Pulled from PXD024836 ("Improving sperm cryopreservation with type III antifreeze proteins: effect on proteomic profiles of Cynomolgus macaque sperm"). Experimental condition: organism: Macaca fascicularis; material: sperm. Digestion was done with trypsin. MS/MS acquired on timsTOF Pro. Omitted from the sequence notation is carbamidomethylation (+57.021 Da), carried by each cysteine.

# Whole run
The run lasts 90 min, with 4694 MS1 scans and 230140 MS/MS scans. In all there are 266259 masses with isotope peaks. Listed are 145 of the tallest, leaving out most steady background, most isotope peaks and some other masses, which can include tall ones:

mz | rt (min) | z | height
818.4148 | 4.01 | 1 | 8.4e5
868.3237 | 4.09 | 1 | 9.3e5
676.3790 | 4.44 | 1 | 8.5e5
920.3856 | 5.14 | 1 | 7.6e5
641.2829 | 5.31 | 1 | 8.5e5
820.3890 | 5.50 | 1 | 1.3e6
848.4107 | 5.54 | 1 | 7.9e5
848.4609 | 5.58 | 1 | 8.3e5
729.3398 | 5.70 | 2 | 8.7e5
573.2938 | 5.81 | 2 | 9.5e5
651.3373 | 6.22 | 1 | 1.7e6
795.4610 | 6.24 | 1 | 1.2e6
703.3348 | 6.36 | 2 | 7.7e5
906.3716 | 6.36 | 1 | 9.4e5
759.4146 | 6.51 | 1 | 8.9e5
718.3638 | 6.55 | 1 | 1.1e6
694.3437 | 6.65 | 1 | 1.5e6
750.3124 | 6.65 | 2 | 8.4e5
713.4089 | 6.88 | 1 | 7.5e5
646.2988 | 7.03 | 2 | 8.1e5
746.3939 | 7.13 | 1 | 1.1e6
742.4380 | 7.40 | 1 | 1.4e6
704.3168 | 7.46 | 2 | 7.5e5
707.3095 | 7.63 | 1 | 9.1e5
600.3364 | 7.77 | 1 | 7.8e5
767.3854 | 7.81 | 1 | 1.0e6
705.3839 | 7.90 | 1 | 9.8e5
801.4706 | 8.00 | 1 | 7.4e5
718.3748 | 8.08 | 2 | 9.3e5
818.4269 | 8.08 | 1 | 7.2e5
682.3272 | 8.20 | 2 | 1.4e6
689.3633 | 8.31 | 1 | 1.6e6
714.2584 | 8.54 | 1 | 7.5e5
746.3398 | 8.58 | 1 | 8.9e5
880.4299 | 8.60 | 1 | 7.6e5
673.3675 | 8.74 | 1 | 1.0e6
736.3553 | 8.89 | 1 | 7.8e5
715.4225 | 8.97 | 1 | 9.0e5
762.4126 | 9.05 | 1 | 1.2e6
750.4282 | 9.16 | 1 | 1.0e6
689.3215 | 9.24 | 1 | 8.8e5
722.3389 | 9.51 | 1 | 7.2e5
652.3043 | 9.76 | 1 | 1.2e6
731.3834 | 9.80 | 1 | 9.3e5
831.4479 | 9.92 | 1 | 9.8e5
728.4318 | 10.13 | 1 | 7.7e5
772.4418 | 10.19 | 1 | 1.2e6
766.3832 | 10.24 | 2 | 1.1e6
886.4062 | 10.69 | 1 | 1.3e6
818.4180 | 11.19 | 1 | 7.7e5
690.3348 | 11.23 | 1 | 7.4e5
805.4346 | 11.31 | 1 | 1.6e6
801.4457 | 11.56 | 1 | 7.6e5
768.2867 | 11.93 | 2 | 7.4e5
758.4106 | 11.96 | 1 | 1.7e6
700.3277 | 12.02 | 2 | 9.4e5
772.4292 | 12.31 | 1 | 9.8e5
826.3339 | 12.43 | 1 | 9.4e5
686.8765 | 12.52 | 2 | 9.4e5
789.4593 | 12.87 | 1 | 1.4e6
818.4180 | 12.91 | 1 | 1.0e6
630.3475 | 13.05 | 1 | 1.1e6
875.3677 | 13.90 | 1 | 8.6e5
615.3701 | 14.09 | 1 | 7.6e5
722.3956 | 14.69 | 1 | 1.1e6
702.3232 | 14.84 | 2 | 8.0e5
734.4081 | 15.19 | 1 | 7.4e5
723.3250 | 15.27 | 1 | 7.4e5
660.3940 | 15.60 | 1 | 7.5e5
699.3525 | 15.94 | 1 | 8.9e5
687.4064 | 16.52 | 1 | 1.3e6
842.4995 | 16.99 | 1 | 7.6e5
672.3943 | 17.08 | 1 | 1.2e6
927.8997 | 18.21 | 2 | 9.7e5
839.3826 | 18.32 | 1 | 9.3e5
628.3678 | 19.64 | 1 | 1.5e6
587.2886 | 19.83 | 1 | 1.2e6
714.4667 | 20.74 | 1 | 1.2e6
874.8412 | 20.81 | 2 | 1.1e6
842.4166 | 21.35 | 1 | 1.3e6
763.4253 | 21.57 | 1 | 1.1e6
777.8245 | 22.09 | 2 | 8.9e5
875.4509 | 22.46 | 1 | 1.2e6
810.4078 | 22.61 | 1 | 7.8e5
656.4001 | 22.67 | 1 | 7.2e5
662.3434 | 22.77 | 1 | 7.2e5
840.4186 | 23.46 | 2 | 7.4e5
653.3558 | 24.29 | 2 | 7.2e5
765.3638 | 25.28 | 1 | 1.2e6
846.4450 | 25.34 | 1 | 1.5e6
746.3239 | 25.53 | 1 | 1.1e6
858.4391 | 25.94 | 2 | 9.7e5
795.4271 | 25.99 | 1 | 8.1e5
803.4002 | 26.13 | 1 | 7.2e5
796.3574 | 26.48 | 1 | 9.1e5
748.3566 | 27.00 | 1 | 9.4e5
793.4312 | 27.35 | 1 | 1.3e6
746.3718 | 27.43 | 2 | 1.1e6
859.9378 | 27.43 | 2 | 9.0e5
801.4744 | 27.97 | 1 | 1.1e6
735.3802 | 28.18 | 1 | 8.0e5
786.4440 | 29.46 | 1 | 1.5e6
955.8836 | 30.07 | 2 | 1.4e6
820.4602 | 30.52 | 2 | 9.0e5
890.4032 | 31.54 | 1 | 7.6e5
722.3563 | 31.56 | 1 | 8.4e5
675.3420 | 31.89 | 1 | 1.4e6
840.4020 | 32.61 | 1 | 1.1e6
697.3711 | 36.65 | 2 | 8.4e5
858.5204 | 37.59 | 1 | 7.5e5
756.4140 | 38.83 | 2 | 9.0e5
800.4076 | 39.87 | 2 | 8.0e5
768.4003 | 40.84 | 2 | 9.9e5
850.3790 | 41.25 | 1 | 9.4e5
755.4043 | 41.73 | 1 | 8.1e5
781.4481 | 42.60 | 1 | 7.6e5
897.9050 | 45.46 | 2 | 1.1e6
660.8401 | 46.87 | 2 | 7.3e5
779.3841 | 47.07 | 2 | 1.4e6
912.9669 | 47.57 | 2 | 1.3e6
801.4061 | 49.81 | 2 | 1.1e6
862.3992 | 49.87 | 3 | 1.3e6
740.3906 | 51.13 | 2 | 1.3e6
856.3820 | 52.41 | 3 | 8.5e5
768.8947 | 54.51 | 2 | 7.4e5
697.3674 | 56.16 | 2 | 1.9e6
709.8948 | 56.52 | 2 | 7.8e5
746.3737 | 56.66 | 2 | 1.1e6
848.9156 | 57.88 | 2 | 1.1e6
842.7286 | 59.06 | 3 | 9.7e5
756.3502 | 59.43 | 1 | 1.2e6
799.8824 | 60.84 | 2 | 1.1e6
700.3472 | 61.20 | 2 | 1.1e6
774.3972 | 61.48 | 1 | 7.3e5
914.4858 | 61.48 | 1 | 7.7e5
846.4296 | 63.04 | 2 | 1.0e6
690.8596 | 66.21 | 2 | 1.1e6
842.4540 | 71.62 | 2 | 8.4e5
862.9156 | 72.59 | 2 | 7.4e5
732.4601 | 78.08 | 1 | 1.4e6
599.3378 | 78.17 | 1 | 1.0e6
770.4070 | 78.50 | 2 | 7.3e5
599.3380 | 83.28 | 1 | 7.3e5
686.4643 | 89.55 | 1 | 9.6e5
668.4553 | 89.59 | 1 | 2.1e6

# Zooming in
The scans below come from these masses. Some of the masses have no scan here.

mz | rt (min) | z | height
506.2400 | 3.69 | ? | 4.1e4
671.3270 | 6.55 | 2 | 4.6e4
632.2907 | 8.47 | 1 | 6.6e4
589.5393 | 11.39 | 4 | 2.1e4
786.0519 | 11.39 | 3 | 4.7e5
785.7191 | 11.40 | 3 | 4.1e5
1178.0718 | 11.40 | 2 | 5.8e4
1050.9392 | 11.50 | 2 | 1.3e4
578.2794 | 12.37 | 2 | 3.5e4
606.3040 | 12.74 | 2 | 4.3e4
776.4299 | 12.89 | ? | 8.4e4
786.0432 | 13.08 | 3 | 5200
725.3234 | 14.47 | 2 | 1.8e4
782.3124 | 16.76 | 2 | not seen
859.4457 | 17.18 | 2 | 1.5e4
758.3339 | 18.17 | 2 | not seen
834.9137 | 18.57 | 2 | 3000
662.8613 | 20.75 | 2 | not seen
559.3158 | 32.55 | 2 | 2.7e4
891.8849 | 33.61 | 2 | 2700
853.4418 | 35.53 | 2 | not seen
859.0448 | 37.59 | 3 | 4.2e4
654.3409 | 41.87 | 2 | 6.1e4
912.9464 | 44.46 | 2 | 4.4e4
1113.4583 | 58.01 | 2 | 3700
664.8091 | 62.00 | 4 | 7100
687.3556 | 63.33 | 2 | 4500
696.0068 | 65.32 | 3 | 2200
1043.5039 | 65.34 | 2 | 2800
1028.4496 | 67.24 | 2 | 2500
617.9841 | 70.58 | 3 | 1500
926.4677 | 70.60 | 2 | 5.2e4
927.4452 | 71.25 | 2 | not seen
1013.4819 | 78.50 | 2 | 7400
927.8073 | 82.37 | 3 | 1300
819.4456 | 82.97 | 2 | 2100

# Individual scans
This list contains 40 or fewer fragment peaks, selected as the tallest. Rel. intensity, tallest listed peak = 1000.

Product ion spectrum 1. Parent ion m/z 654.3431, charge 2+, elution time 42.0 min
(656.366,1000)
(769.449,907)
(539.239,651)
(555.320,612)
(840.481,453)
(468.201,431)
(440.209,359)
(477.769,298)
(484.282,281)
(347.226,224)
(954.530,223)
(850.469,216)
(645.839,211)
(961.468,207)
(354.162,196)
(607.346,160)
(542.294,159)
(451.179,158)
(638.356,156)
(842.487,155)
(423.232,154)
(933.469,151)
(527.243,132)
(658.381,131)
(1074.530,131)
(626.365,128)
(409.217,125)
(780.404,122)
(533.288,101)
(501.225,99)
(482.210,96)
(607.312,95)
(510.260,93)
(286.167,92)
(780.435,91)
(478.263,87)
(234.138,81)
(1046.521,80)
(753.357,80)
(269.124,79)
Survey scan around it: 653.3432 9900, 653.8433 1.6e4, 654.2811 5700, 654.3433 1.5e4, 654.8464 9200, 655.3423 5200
Ion assignments: 234.138 = y2 +SK, 347.226 = y3 +L, 484.282 = y4 +H, 555.320 = y5 +A, 656.366 = y6 +T, 769.449 = y7 +L, 840.481 = y8 +A, 954.530 = y9 +N, 477.769 = y9^2, 542.294 = y10^2 +E, 354.162 = b3 +[Gln->pyro-Glu]-QLE, 468.201 = b4 +N, 539.239 = b5 +A, 753.357 = b7 +LT, 961.468 = b9 +AH, 1074.530 = b10 +L, 638.356 = y6-18, 533.288 = y10-18^2, 451.179 = b4-17, 440.209 = a4, 933.469 = a9, 645.839 = p-17^2, 409.217 = AHLS internal, 423.232 = LTAH internal
Suggested sequence: [Gln->pyro-Glu]-QLENALTAHLSK
Confidence: very high, 99%

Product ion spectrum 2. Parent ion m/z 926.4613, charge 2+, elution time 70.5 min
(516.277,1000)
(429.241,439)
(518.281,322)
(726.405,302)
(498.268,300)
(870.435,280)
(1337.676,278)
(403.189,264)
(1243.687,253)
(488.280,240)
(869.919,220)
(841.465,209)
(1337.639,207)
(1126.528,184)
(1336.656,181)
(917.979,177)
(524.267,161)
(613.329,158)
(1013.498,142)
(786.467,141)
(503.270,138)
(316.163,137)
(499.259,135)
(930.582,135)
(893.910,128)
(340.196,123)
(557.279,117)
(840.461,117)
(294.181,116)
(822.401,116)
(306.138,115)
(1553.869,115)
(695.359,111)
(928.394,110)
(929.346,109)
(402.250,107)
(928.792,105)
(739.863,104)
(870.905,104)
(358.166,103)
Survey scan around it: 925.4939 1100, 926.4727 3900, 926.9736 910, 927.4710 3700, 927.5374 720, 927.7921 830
Ion assignments: 294.181 = y2 +FK, 524.267 = y4 +TE, 1126.528 = y9, 1336.656 = y11 +PI, 869.919 = y15^2, 429.241 = b4, 516.277 = b5 +S, 613.329 = b6 +P, 726.405 = b7 +I, 840.461 = b8 +N, 340.196 = b3-18, 498.268 = b5-18, 488.280 = a5, 917.979 = p-17^2, 316.163 = PFA internal
Suggested sequence: LPFASPINPLYDTEFK
Confidence: high, 90%

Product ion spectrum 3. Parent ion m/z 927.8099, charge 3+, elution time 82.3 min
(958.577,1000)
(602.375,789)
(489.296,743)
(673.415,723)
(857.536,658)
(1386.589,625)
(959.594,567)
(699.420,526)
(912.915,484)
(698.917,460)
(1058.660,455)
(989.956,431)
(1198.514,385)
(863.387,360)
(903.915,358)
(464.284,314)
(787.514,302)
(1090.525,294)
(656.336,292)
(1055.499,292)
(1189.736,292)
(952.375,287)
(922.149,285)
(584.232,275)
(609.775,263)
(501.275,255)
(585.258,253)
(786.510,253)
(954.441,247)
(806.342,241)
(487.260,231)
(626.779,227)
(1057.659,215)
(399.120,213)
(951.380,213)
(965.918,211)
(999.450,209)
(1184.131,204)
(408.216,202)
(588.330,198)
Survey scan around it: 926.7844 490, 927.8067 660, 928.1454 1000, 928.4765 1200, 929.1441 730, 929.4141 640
Ion assignments: 489.296 = y5, 602.375 = y6 +I, 673.415 = y7 +A, 786.510 = y8 +L, 857.536 = y9 +A, 958.577 = y10 +T, 1057.659 = y11 +V, 698.917 = y14^2 +PEI, 951.380 = b9, 806.342 = b15^2, 1090.525 = b21^2, 399.120 = b4-17, 903.915 = b17-17^2, 954.441 = b18-17^2, 989.956 = b19-17^2, 922.149 = p-17^3, 699.420 = y14^2+i
Suggested sequence: N[Deamidated]DANPETHAFVTSPEIVTALAIAGTLK
Confidence: low, 45%
Next best: NDAN[Deamidated]PETHAFVTSPEIVTALAIAGTLK (very low, 20%)
Same sequence; the site is what is uncertain.

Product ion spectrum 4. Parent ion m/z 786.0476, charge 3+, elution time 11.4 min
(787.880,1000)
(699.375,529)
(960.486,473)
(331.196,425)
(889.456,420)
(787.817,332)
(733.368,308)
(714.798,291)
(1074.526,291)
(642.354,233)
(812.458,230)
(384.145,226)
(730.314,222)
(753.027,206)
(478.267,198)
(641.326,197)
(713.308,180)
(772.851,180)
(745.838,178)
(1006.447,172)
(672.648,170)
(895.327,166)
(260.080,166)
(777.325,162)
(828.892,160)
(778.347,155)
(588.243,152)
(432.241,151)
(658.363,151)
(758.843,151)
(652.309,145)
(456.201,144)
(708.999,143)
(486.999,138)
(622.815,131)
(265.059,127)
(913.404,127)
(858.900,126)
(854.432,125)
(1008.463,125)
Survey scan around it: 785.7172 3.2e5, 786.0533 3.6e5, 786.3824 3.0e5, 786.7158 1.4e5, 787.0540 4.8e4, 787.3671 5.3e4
Ion assignments: 642.354 = y6, 699.375 = y7 +G, 812.458 = y8 +L, 828.892 = b14^2
Suggested sequence: VLQHYQESDKGEELGPGNVQK as its M+1 isotope
Confidence: low, 45%
Next best: VLQHYQ[Deamidated]ESDKGEELGPGNVQK (very low, 10%)
The extra dalton could be deamidation or an isotope peak.

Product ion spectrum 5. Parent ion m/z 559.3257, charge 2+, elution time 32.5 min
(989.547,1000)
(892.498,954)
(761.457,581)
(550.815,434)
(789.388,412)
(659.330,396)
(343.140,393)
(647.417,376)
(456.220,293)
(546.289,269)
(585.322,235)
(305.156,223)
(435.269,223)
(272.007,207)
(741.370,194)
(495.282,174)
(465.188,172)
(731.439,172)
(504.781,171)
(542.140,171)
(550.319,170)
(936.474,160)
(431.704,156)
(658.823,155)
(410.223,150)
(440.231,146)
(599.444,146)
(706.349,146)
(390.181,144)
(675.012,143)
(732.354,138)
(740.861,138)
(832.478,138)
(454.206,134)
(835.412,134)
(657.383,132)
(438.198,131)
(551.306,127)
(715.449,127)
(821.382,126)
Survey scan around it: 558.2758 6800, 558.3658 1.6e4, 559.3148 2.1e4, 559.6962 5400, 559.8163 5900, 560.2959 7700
Ion assignments: 435.269 = y3 +LFR, 647.417 = y5 +LV, 761.457 = y6 +N, 892.498 = y7 +M, 989.547 = y8 +P, 495.282 = y8^2, 305.156 = y2-17, 454.206 = b4-17, 550.319 = p-18^2, 550.815 = p-17^2, 343.140 = PMN internal, 456.220 = PMNL internal
Suggested sequence: KPMNLVLFR
Confidence: very high, 99%

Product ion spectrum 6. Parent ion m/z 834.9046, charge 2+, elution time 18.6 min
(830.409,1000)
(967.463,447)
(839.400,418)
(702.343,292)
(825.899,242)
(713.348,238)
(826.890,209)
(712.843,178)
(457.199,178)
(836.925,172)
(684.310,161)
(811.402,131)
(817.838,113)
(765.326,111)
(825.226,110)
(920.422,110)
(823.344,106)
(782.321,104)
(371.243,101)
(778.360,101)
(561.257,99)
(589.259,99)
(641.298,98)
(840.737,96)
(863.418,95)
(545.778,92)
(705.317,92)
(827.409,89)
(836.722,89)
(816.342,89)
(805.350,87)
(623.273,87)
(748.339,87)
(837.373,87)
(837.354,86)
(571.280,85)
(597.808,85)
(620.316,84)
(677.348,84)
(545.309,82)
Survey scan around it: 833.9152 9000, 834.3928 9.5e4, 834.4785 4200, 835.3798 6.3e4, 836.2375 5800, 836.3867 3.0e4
Ion assignments: 830.409 = y7, 967.463 = y8 +H, 597.808 = y10^2 +NI, 712.843 = y12^2 +TE, 778.360 = y13^2 +M, 589.259 = b5, 702.343 = b6 +I, 839.400 = b7 +H, 705.317 = b12^2, 457.199 = b4-18, 811.402 = a7, 825.899 = p-18^2, 684.310 = PNACQI internal, 713.348 = y12^2+i
Suggested sequence: LMTENIHPNACQIK
Confidence: very high, 99%

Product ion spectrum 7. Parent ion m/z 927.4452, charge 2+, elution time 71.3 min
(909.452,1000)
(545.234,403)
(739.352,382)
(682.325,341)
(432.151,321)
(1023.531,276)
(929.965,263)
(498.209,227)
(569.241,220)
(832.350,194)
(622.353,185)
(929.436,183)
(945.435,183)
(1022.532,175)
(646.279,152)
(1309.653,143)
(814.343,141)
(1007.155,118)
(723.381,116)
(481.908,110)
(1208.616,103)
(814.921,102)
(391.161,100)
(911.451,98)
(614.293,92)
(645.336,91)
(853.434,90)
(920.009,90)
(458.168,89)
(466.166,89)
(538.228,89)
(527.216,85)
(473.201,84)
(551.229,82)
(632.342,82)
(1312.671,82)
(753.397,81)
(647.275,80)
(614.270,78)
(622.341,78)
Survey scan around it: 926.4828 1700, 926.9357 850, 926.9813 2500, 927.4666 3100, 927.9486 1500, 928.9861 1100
Ion assignments: 498.209 = y3 +CYR, 569.241 = y4 +A, 682.325 = y5 +I, 739.352 = y6 +G, 909.452 = y8 +GL, 1022.532 = y9 +L, 1208.616 = y10 +W, 1309.653 = y11 +T, 432.151 = b4, 545.234 = b5 +L, 646.279 = b6 +T, 832.350 = b7 +W, 945.435 = b8 +L, 527.216 = b5-18, 814.343 = b7-18
Suggested sequence: SPSCLTWLGLGIACYR
Confidence: very high, 99%

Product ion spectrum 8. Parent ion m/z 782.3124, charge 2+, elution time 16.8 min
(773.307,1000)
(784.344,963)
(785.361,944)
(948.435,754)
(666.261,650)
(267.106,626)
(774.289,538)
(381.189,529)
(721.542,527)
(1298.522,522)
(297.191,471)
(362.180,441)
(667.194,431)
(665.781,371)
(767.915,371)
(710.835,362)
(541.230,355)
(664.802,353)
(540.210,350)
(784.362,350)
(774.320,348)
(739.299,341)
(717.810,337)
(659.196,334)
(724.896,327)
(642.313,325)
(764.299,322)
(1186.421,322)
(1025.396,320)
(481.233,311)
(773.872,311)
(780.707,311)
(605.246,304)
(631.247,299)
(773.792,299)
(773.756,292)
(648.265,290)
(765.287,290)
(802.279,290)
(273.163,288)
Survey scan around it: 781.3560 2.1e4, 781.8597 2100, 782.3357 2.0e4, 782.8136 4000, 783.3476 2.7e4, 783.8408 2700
Ion assignments: 717.810 = y11^2, 267.106 = b2 +EH, 362.180 = b3-18, 773.307 = p-18^2, 773.792 = p-17^2, 774.289 = p-17^2+i
Suggested sequence: EHICTSDNWMDR
Confidence: low, 45%

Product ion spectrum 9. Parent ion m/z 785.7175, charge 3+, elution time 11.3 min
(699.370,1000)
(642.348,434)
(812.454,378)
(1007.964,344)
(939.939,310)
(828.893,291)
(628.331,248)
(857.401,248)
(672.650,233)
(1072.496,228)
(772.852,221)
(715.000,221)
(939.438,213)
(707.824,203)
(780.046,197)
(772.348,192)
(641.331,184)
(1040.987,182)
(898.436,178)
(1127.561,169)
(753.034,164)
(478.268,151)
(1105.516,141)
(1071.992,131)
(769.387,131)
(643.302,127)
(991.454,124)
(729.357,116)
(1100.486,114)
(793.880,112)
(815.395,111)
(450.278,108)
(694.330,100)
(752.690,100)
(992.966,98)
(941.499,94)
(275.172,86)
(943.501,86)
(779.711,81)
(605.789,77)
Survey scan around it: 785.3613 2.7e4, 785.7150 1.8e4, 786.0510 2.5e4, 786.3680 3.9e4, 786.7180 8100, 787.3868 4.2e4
Ion assignments: 275.172 = y2 +QK, 642.348 = y6, 699.370 = y7 +G, 812.454 = y8 +L, 941.499 = y9 +E, 1127.561 = y11 +GE, 628.331 = y12^2 +K, 729.357 = y14^2 +SD, 793.880 = y15^2 +E, 939.438 = y17^2 +YQ, 1007.964 = y18^2 +H, 1071.992 = y19^2 +Q, 715.000 = y19^3, 752.690 = y20^3 +L, 478.268 = b4, 641.331 = b5 +Y, 769.387 = b6 +Q, 898.436 = b7 +E, 1100.486 = b9 +SD, 643.302 = b11^2 +KG, 707.824 = b12^2 +E, 772.348 = b13^2 +E, 828.893 = b14^2 +L, 857.401 = b15^2 +G, 991.454 = b18^2 +PGN, 1040.987 = b19^2 +V, 605.789 = b10-18^2, 450.278 = a4, 1072.496 = a9, 779.711 = p-18^3, 780.046 = p-17^3, 772.852 = b13^2+i, 939.939 = y17^2+i
Suggested sequence: VLQHYQESDKGEELGPGNVQK
Confidence: very high, 99%

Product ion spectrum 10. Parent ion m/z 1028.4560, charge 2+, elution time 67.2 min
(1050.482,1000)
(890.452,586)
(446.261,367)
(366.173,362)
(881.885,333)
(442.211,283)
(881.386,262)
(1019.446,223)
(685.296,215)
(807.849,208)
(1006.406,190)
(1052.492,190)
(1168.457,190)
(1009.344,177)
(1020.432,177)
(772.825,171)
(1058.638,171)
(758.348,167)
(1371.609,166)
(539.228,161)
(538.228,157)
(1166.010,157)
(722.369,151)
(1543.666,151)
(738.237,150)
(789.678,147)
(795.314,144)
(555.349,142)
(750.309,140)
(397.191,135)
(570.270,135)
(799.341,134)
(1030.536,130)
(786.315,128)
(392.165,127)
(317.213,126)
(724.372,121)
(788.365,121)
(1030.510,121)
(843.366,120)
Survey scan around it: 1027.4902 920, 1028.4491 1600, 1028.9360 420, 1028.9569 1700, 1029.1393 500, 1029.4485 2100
Ion assignments: 317.213 = y3 +IGK, 446.261 = y4 +E, 722.369 = y6 +FE, 890.452 = y8 +PA, 1050.482 = y9 +C, 1371.609 = y12 +TGY, 1543.666 = y14 +GD, 807.849 = y15^2 +A, 881.386 = y16^2 +F, 442.211 = b3 +FFF, 570.270 = b5 +AG, 685.296 = b6 +D, 843.366 = b8 +TG, 799.341 = y15-17^2, 1019.446 = p-18^2, 881.885 = y16^2+i
Suggested sequence: FFFAGDTGYCPAFEEIGK
Confidence: very high, 99%

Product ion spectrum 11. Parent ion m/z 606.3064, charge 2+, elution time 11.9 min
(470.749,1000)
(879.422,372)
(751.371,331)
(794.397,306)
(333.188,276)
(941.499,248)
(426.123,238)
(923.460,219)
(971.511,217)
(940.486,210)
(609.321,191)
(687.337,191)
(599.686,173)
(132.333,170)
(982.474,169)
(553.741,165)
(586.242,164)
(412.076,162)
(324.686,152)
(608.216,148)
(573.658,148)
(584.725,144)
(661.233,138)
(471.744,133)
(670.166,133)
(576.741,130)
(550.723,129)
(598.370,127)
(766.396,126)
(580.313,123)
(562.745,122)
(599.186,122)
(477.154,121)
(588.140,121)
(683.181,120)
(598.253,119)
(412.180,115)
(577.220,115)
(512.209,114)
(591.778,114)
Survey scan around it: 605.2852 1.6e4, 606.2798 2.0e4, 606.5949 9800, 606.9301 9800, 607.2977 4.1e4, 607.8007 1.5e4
Ion assignments: 333.188 = y2 +WK, 687.337 = y5 +PEQ, 940.486 = y7 +PR, 470.749 = y7^2, 751.371 = b7, 879.422 = b8 +Q, 923.460 = y7-17
Suggested sequence: GVDPRPEQWK
Confidence: low, 50%

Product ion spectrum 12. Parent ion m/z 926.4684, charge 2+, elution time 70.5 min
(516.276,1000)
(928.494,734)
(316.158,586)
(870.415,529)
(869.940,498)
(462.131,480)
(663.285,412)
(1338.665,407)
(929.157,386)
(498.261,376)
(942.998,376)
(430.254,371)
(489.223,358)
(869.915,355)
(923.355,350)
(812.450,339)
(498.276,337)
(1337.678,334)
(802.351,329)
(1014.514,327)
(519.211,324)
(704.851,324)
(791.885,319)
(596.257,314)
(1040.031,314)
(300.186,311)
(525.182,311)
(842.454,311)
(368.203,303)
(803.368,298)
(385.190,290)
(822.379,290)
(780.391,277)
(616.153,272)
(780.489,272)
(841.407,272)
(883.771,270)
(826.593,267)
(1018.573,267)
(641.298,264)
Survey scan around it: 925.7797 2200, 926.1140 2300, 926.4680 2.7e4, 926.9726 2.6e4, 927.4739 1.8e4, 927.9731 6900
Ion assignments: 802.351 = y6, 869.940 = y15^2, 516.276 = b5, 498.276 = b5-18
Suggested sequence: LPFASPINPLYDTEFK
Confidence: low, 60%

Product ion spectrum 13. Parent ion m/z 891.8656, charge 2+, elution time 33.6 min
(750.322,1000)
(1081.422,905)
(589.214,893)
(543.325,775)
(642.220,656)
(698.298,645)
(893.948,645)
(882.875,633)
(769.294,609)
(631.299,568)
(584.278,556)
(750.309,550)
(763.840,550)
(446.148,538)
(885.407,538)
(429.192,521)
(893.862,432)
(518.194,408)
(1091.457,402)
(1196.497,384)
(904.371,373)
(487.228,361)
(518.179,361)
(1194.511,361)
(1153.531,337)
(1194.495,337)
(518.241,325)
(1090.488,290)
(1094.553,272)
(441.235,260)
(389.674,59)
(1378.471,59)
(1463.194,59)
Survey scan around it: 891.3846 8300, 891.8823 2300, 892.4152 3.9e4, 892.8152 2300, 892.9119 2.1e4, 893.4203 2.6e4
Ion assignments: 750.322 = y6, 1081.422 = y9 +DSE, 1194.511 = y10 +I, 518.194 = b4, 589.214 = b5 +A, 904.371 = b8 +IDS, 769.294 = y13-17^2, 882.875 = p-18^2, 429.192 = EAID internal
Suggested sequence: DLCEAIDSEGHSYMR
Confidence: high, 90%

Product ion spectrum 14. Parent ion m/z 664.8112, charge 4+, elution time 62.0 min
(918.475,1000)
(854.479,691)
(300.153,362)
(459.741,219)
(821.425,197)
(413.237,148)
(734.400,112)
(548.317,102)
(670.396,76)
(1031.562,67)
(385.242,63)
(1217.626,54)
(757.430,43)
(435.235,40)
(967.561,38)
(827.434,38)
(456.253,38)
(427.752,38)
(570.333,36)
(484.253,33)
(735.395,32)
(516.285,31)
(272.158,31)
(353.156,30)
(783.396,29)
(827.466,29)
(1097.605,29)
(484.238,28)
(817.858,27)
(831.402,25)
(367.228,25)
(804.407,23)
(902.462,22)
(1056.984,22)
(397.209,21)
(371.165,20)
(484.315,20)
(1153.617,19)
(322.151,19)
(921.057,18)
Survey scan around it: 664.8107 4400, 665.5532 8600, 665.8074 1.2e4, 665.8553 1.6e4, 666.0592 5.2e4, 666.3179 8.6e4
Ion assignments: none made
Suggested sequence: no reliable match

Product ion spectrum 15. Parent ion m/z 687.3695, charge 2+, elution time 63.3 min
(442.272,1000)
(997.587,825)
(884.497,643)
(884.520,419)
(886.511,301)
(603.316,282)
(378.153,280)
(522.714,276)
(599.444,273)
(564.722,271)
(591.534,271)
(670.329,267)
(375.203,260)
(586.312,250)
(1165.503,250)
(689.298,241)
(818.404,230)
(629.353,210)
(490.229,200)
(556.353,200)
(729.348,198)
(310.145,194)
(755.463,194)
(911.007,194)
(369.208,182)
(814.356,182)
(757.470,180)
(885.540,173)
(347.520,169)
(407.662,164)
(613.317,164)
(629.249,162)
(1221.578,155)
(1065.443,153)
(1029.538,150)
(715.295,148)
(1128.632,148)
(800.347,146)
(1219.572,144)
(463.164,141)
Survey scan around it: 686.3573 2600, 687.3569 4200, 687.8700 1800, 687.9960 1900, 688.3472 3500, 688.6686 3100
Ion assignments: 442.272 = y4, 755.463 = y7 +SLL, 884.520 = y8 +E, 997.587 = y9 +L, 1128.632 = y10 +M, 490.229 = b5, 1029.538 = b10
Suggested sequence: SSAMLESLLPGIR
Confidence: very high, 99%

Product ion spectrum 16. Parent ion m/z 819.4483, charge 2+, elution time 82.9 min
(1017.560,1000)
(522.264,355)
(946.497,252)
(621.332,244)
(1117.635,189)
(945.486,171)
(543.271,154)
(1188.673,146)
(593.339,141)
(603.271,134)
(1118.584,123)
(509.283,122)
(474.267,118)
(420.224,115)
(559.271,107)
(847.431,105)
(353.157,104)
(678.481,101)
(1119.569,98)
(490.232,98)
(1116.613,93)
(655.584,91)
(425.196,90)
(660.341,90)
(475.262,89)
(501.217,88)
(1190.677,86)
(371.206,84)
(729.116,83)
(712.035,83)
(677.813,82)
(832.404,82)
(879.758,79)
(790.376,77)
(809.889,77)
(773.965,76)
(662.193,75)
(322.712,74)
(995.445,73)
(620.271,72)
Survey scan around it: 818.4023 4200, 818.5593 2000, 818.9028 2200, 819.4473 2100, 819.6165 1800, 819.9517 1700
Ion assignments: 1017.560 = y9, 509.283 = y9^2, 522.264 = b5, 621.332 = b6 +V
Suggested sequence: GFFVAVPVAVTFLDR
Confidence: low, 60%

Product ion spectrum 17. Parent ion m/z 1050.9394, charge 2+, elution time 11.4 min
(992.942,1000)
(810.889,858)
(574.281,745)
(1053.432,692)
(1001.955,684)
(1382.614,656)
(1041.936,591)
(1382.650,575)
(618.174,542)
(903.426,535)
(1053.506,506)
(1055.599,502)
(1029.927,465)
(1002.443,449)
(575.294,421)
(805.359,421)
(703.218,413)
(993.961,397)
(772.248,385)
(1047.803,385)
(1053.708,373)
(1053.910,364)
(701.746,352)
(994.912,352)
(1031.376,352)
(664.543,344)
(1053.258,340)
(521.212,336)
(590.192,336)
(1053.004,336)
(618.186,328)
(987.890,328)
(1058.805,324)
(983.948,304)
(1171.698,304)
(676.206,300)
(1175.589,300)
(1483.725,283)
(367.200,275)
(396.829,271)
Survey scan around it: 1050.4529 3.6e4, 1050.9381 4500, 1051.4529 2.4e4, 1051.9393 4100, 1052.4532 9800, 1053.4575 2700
Ion assignments: none made
Suggested sequence: no peptide assigned

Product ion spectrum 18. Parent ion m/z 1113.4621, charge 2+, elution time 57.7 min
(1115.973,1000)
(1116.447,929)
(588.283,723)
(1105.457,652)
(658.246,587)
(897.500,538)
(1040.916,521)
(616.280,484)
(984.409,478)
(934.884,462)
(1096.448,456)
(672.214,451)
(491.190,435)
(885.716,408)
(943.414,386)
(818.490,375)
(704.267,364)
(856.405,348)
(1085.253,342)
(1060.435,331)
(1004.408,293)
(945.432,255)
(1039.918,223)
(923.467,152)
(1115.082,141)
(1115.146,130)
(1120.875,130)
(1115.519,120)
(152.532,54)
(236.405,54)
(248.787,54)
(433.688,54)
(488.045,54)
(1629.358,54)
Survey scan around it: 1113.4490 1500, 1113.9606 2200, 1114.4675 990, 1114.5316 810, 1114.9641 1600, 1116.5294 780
Ion assignments: 856.405 = y7, 943.414 = y8 +S, 1039.918 = y18^2, 491.190 = b4
Suggested sequence: FPDMPDCSVYASSSVFCTR
Confidence: low, 60%

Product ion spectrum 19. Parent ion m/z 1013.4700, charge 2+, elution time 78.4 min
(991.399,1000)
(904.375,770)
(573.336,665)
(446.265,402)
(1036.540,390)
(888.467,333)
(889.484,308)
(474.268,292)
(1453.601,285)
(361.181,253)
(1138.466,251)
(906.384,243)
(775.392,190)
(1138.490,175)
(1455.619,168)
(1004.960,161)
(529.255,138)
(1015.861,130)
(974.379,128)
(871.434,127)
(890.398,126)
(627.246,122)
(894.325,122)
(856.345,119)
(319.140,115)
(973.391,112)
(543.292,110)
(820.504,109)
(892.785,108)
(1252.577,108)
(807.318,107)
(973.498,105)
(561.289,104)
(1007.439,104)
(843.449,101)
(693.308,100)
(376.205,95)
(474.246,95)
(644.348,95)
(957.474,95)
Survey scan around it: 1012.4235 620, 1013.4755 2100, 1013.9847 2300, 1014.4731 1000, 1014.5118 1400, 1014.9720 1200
Ion assignments: 807.318 = y6, 904.375 = y7 +P, 991.399 = y8 +S, 1138.490 = y9 +F, 1453.601 = y12 +SDL, 890.398 = y15^2 +NIV, 361.181 = b3 +VFN, 474.268 = b4 +I, 573.336 = b5 +V, 775.392 = b7 +SD, 888.467 = b8 +L, 973.391 = y8-18, 974.379 = y8-17, 871.434 = b8-17, 1004.960 = p-17^2
Suggested sequence: VFNIVSDLFSPDECLDR
Confidence: very high, 99%

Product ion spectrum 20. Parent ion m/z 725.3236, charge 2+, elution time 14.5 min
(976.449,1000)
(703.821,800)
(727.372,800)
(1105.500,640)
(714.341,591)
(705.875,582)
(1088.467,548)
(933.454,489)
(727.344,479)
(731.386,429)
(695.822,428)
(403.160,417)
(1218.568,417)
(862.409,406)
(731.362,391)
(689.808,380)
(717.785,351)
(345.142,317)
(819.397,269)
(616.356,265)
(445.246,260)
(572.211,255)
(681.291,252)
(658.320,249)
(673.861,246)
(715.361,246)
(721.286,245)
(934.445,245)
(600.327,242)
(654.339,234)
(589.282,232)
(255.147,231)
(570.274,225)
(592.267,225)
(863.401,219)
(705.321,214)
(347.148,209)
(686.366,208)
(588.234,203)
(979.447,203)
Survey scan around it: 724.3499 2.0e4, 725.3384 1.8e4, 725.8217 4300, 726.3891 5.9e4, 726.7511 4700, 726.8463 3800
Ion assignments: 445.246 = y4, 616.356 = y5 +K[Carbamyl], 731.386 = y6 +D, 862.409 = y7 +M, 976.449 = y8 +N, 1105.500 = y9 +E, 1218.568 = y10 +L, 689.808 = y11^2 +C, 588.234 = b5, 714.341 = y6-17, 1088.467 = y9-17, 681.291 = y11-17^2, 403.160 = CLE internal
Suggested sequence: ACLENMDK[Carbamyl]AAQR
Confidence: high, 90%

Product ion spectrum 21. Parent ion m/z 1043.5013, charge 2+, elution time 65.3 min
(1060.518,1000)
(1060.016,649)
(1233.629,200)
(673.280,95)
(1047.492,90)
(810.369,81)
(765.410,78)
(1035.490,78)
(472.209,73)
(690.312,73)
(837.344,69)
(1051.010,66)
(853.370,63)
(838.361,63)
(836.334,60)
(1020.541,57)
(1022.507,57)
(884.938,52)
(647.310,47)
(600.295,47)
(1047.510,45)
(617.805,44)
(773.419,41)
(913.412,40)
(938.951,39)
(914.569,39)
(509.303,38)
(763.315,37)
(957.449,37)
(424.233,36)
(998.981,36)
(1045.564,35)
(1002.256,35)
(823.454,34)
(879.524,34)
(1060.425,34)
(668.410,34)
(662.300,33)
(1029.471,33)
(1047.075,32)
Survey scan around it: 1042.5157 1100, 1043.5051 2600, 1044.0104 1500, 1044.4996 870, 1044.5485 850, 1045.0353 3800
Ion assignments: 765.410 = y7, 1233.629 = y11, 472.209 = b4, 690.312 = b6 +AF, 853.370 = b7 +Y, 884.938 = y15-17^2, 673.280 = b6-17, 836.334 = b7-17
Suggested sequence: GENK[Carbamyl]AFYPEEISSMVLTK
Confidence: very low, 35%

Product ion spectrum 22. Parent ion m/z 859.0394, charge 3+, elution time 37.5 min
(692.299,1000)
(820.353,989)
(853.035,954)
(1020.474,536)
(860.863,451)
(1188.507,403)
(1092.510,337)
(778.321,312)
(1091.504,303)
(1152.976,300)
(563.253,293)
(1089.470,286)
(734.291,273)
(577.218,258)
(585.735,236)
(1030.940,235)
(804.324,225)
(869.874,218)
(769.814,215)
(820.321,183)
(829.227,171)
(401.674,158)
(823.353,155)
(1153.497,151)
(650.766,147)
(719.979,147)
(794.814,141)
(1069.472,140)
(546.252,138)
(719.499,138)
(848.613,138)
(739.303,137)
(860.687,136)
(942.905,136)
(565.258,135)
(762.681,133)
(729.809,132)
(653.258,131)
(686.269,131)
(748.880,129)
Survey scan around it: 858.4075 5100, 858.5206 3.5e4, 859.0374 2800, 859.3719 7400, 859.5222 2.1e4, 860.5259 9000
Ion assignments: 563.253 = y4, 692.299 = y5 +E, 820.353 = y6 +Q, 1020.474 = y8 +SL, 1091.504 = y9 +A, 546.252 = y9^2, 1030.940 = y18^2, 1152.976 = y20^2 +ED, 1188.507 = y21^2 +A, 686.269 = b13^2, 778.321 = b15^2 +IA, 401.674 = y6-18^2, 942.905 = y16-18^2, 734.291 = b14-17^2, 769.814 = b15-17^2, 869.874 = b17-17^2, 853.035 = p-18^3, 1092.510 = y9+i
Suggested sequence: QAAEDSATEHESDIASLQEDLCR
Confidence: high, 90%

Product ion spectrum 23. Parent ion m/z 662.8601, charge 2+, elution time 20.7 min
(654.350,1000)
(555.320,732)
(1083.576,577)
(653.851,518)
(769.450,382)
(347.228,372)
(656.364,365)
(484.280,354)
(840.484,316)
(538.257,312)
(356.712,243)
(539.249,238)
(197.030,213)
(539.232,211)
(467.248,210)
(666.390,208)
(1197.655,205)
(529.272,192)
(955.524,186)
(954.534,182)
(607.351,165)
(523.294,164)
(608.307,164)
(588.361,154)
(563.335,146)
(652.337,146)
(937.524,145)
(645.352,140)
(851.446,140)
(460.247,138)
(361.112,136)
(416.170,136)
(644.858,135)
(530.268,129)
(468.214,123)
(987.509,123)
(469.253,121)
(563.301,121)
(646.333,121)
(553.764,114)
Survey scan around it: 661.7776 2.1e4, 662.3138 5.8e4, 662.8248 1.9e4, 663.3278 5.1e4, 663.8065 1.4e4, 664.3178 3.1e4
Relative to scan 1, this peptide measures about 17.03 Da heavier. Shared peaks include scan 1's y3, y4, y5, y6, y7, y8 and y9.
Ion assignments: 347.228 = y3 +LSK, 484.280 = y4 +H, 555.320 = y5 +A, 656.364 = y6 +T, 769.450 = y7 +L, 840.484 = y8 +A, 954.534 = y9 +N, 1083.576 = y10 +E, 937.524 = y9-17, 469.253 = y9-17^2, 468.214 = b4-17, 538.257 = b5-18, 539.249 = b5-17, 652.337 = b6-17, 653.851 = p-18^2, 654.350 = p-17^2
Suggested sequence: QLENALTAHLSK
Confidence: very high, 99%

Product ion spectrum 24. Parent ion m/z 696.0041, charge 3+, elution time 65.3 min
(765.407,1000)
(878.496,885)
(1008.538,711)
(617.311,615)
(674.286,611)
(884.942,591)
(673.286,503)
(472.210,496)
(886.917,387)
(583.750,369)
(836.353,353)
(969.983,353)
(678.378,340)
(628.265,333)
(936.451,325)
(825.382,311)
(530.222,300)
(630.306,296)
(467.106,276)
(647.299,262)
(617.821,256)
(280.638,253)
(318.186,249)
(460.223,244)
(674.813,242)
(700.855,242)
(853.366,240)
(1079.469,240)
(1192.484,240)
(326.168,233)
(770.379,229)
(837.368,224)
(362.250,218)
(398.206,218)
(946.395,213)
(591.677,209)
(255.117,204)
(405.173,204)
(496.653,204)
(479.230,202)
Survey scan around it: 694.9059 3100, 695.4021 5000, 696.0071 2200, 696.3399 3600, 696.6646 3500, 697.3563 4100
Ion assignments: 678.378 = y6, 765.407 = y7 +S, 878.496 = y8 +I, 617.311 = y11^2 +PEE, 472.210 = b4, 853.366 = b7 +AFY, 1079.469 = b9 +PE, 884.942 = y15-17^2, 673.286 = b6-17, 836.353 = b7-17, 825.382 = a7, 405.173 = SSMV internal
Suggested sequence: GENK[Carbamyl]AFYPEEISSMVLTK
Confidence: very low, 35%

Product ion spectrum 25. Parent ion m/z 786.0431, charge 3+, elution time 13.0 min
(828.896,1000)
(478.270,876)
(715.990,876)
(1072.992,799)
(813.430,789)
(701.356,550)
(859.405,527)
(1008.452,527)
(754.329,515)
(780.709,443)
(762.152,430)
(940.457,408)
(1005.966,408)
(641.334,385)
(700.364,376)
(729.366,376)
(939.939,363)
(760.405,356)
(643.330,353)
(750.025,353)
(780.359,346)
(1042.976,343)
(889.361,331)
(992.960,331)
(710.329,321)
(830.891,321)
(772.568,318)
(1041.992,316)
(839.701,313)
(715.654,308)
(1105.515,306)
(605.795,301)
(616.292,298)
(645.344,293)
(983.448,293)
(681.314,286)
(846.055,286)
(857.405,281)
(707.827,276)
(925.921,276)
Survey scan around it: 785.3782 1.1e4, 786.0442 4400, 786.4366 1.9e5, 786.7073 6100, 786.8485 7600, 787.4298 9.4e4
Relative to scan 9, the neutral mass is about 0.98 Da heavier. Shared peaks include that scan's b4, b5, b12^2, b14^2 and b15^2. Shifted by that mass, divided by the ion's charge: that scan's y6 to 643.330, y7 to 700.364, y8 to 813.430, y17^2 to 939.939, y18^2 to 1008.452.
Ion assignments: 643.330 = y6, 700.364 = y7 +G, 813.430 = y8 +L, 939.939 = y17^2, 1008.452 = y18^2 +H, 478.270 = b4, 641.334 = b5 +Y, 707.827 = b12^2, 828.896 = b14^2 +EL, 857.405 = b15^2 +G, 1105.515 = b20^2, 605.795 = b10-18^2, 925.921 = b17-17^2, 983.448 = b18-17^2, 780.359 = p-17^3
Suggested sequence: VLQHYQESDKGEELGPGN[Deamidated]VQK
Confidence: low, 60%
Next best: VLQHYQESDKGEELGPGNVQ[Deamidated]K (very low, 25%)
Same sequence; the site is what is uncertain.

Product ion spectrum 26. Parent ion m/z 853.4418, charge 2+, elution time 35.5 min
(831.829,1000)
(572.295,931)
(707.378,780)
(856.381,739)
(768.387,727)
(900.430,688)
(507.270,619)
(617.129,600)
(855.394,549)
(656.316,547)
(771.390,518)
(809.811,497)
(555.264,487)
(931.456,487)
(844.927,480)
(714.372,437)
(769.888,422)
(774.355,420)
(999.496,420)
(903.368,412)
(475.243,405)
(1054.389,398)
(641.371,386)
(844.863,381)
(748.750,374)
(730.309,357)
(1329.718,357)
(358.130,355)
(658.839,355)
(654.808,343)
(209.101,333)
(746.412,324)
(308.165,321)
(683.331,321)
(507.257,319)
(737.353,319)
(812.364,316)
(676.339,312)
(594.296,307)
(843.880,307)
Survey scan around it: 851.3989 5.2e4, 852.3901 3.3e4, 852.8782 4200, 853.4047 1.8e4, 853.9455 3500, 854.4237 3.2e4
Ion assignments: 475.243 = y4, 572.295 = y5 +P, 771.390 = y7 +AQ, 900.430 = y8 +E, 999.496 = y9 +V, 768.387 = y14^2, 308.165 = b3 +VAH, 507.270 = b5 +AQ, 594.296 = b6 +S, 707.378 = b7 +L, 555.264 = y5-17, 683.331 = y6-17, 714.372 = b14-17^2, 844.927 = p-17^2
Suggested sequence: VAHAQSLVEAQPNVDK
Confidence: very high, 99%

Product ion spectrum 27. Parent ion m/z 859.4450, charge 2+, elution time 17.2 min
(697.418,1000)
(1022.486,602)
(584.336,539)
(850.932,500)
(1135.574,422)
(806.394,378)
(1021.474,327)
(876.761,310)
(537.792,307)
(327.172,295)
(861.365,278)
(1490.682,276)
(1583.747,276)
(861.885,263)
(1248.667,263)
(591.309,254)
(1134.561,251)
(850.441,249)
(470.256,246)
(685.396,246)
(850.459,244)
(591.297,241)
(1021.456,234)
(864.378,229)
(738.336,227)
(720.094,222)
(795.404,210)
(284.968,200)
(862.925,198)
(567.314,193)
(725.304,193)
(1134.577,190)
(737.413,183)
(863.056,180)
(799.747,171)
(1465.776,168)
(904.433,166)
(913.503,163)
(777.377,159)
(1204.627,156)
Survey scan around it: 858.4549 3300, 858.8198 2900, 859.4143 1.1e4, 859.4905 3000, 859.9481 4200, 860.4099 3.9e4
Ion assignments: 591.309 = y5, 806.394 = y7 +SQ, 1021.474 = y9 +TN, 1134.577 = y10 +I, 795.404 = y14^2, 584.336 = b5, 697.418 = b6 +I, 567.314 = b5-17, 850.441 = p-18^2, 850.932 = p-17^2, 470.256 = NELI internal
Suggested sequence: KVNELITNSQSEISR
Confidence: high, 90%

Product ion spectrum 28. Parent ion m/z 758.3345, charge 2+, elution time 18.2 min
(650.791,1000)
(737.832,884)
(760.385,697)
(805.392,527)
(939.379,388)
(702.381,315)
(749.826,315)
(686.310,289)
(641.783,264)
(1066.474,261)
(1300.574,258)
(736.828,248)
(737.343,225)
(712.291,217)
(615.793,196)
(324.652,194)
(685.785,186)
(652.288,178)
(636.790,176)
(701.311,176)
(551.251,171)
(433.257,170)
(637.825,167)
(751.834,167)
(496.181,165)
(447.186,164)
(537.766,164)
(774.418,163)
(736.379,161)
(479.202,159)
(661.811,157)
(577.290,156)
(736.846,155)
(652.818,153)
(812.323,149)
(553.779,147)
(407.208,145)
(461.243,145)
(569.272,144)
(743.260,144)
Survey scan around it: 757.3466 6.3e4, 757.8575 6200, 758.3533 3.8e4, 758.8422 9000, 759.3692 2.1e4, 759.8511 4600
Ion assignments: 577.290 = y5, 805.392 = y7 +PM, 1066.474 = y9 +TC, 1300.574 = y11 +PH, 650.791 = y11^2, 686.310 = y12^2 +A, 551.251 = b5, 939.379 = b8 +CPM, 641.783 = y11-18^2, 749.826 = p-17^2
Suggested sequence: [Carbamyl]-TAPHTCPMPTMTK
Confidence: moderate, 80%

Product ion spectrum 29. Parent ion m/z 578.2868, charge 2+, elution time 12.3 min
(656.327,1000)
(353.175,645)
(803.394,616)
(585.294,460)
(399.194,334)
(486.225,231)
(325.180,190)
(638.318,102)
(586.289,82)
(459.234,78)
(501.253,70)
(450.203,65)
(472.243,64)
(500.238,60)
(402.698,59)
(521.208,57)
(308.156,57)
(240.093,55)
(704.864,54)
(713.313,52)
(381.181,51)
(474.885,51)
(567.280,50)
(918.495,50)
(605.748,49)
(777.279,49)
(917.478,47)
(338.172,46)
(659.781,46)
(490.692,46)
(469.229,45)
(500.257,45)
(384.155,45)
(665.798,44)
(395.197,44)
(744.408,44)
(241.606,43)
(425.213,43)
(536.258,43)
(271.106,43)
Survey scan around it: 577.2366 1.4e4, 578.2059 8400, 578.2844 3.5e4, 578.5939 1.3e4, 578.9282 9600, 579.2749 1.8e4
Ion assignments: 399.194 = y3 +HDK, 486.225 = y4 +S, 585.294 = y5 +V, 656.327 = y6 +A, 803.394 = y7 +F, 240.093 = b2 +[Glu->pyro-Glu]-EQ, 353.175 = b3 +L, 500.238 = b4 +F, 381.181 = y3-18, 567.280 = y5-18, 638.318 = y6-18, 325.180 = a3, 395.197 = AVSH internal
Suggested sequence: [Glu->pyro-Glu]-EQLFAVSHDK
Confidence: moderate, 75%

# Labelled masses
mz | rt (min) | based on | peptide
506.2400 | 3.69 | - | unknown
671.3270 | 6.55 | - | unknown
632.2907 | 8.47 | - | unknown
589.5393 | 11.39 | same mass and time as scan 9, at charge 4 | VLQHYQESDKGEELGPGNVQK
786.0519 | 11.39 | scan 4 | VLQHYQESDKGEELGPGNVQK as its M+1 isotope (only a guess)
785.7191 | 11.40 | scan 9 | VLQHYQESDKGEELGPGNVQK
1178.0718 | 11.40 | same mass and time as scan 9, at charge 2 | VLQHYQESDKGEELGPGNVQK
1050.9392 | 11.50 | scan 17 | unknown
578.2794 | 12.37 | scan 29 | [Glu->pyro-Glu]-EQLFAVSHDK (uncertain)
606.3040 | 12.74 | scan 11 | GVDPRPEQWK (uncertain)
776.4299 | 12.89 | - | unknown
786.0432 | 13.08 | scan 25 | VLQHYQESDKGEELGPGN[Deamidated]VQK (site uncertain)
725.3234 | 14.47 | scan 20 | ACLENMDK[Carbamyl]AAQR
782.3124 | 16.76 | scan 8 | EHICTSDNWMDR (only a guess)
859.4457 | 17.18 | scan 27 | KVNELITNSQSEISR
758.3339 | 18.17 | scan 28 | [Carbamyl]-TAPHTCPMPTMTK (uncertain)
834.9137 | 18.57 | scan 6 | LMTENIHPNACQIK
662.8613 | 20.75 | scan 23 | QLENALTAHLSK
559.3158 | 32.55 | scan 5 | KPMNLVLFR
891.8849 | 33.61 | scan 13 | DLCEAIDSEGHSYMR
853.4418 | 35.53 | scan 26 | VAHAQSLVEAQPNVDK
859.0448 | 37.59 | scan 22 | QAAEDSATEHESDIASLQEDLCR
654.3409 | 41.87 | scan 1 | [Gln->pyro-Glu]-QLENALTAHLSK
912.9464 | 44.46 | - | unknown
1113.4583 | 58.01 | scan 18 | FPDMPDCSVYASSSVFCTR (uncertain)
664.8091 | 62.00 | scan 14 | unknown
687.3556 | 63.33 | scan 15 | SSAMLESLLPGIR
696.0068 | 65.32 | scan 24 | GENK[Carbamyl]AFYPEEISSMVLTK (only a guess)
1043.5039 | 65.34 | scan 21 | GENK[Carbamyl]AFYPEEISSMVLTK (only a guess)
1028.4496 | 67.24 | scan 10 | FFFAGDTGYCPAFEEIGK
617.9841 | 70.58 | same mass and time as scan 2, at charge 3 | LPFASPINPLYDTEFK
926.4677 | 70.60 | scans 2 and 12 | LPFASPINPLYDTEFK
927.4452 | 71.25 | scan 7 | SPSCLTWLGLGIACYR
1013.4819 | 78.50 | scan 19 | VFNIVSDLFSPDECLDR
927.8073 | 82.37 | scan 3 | N[Deamidated]DANPETHAFVTSPEIVTALAIAGTLK (only a guess)
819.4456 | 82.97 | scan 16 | GFFVAVPVAVTFLDR (uncertain)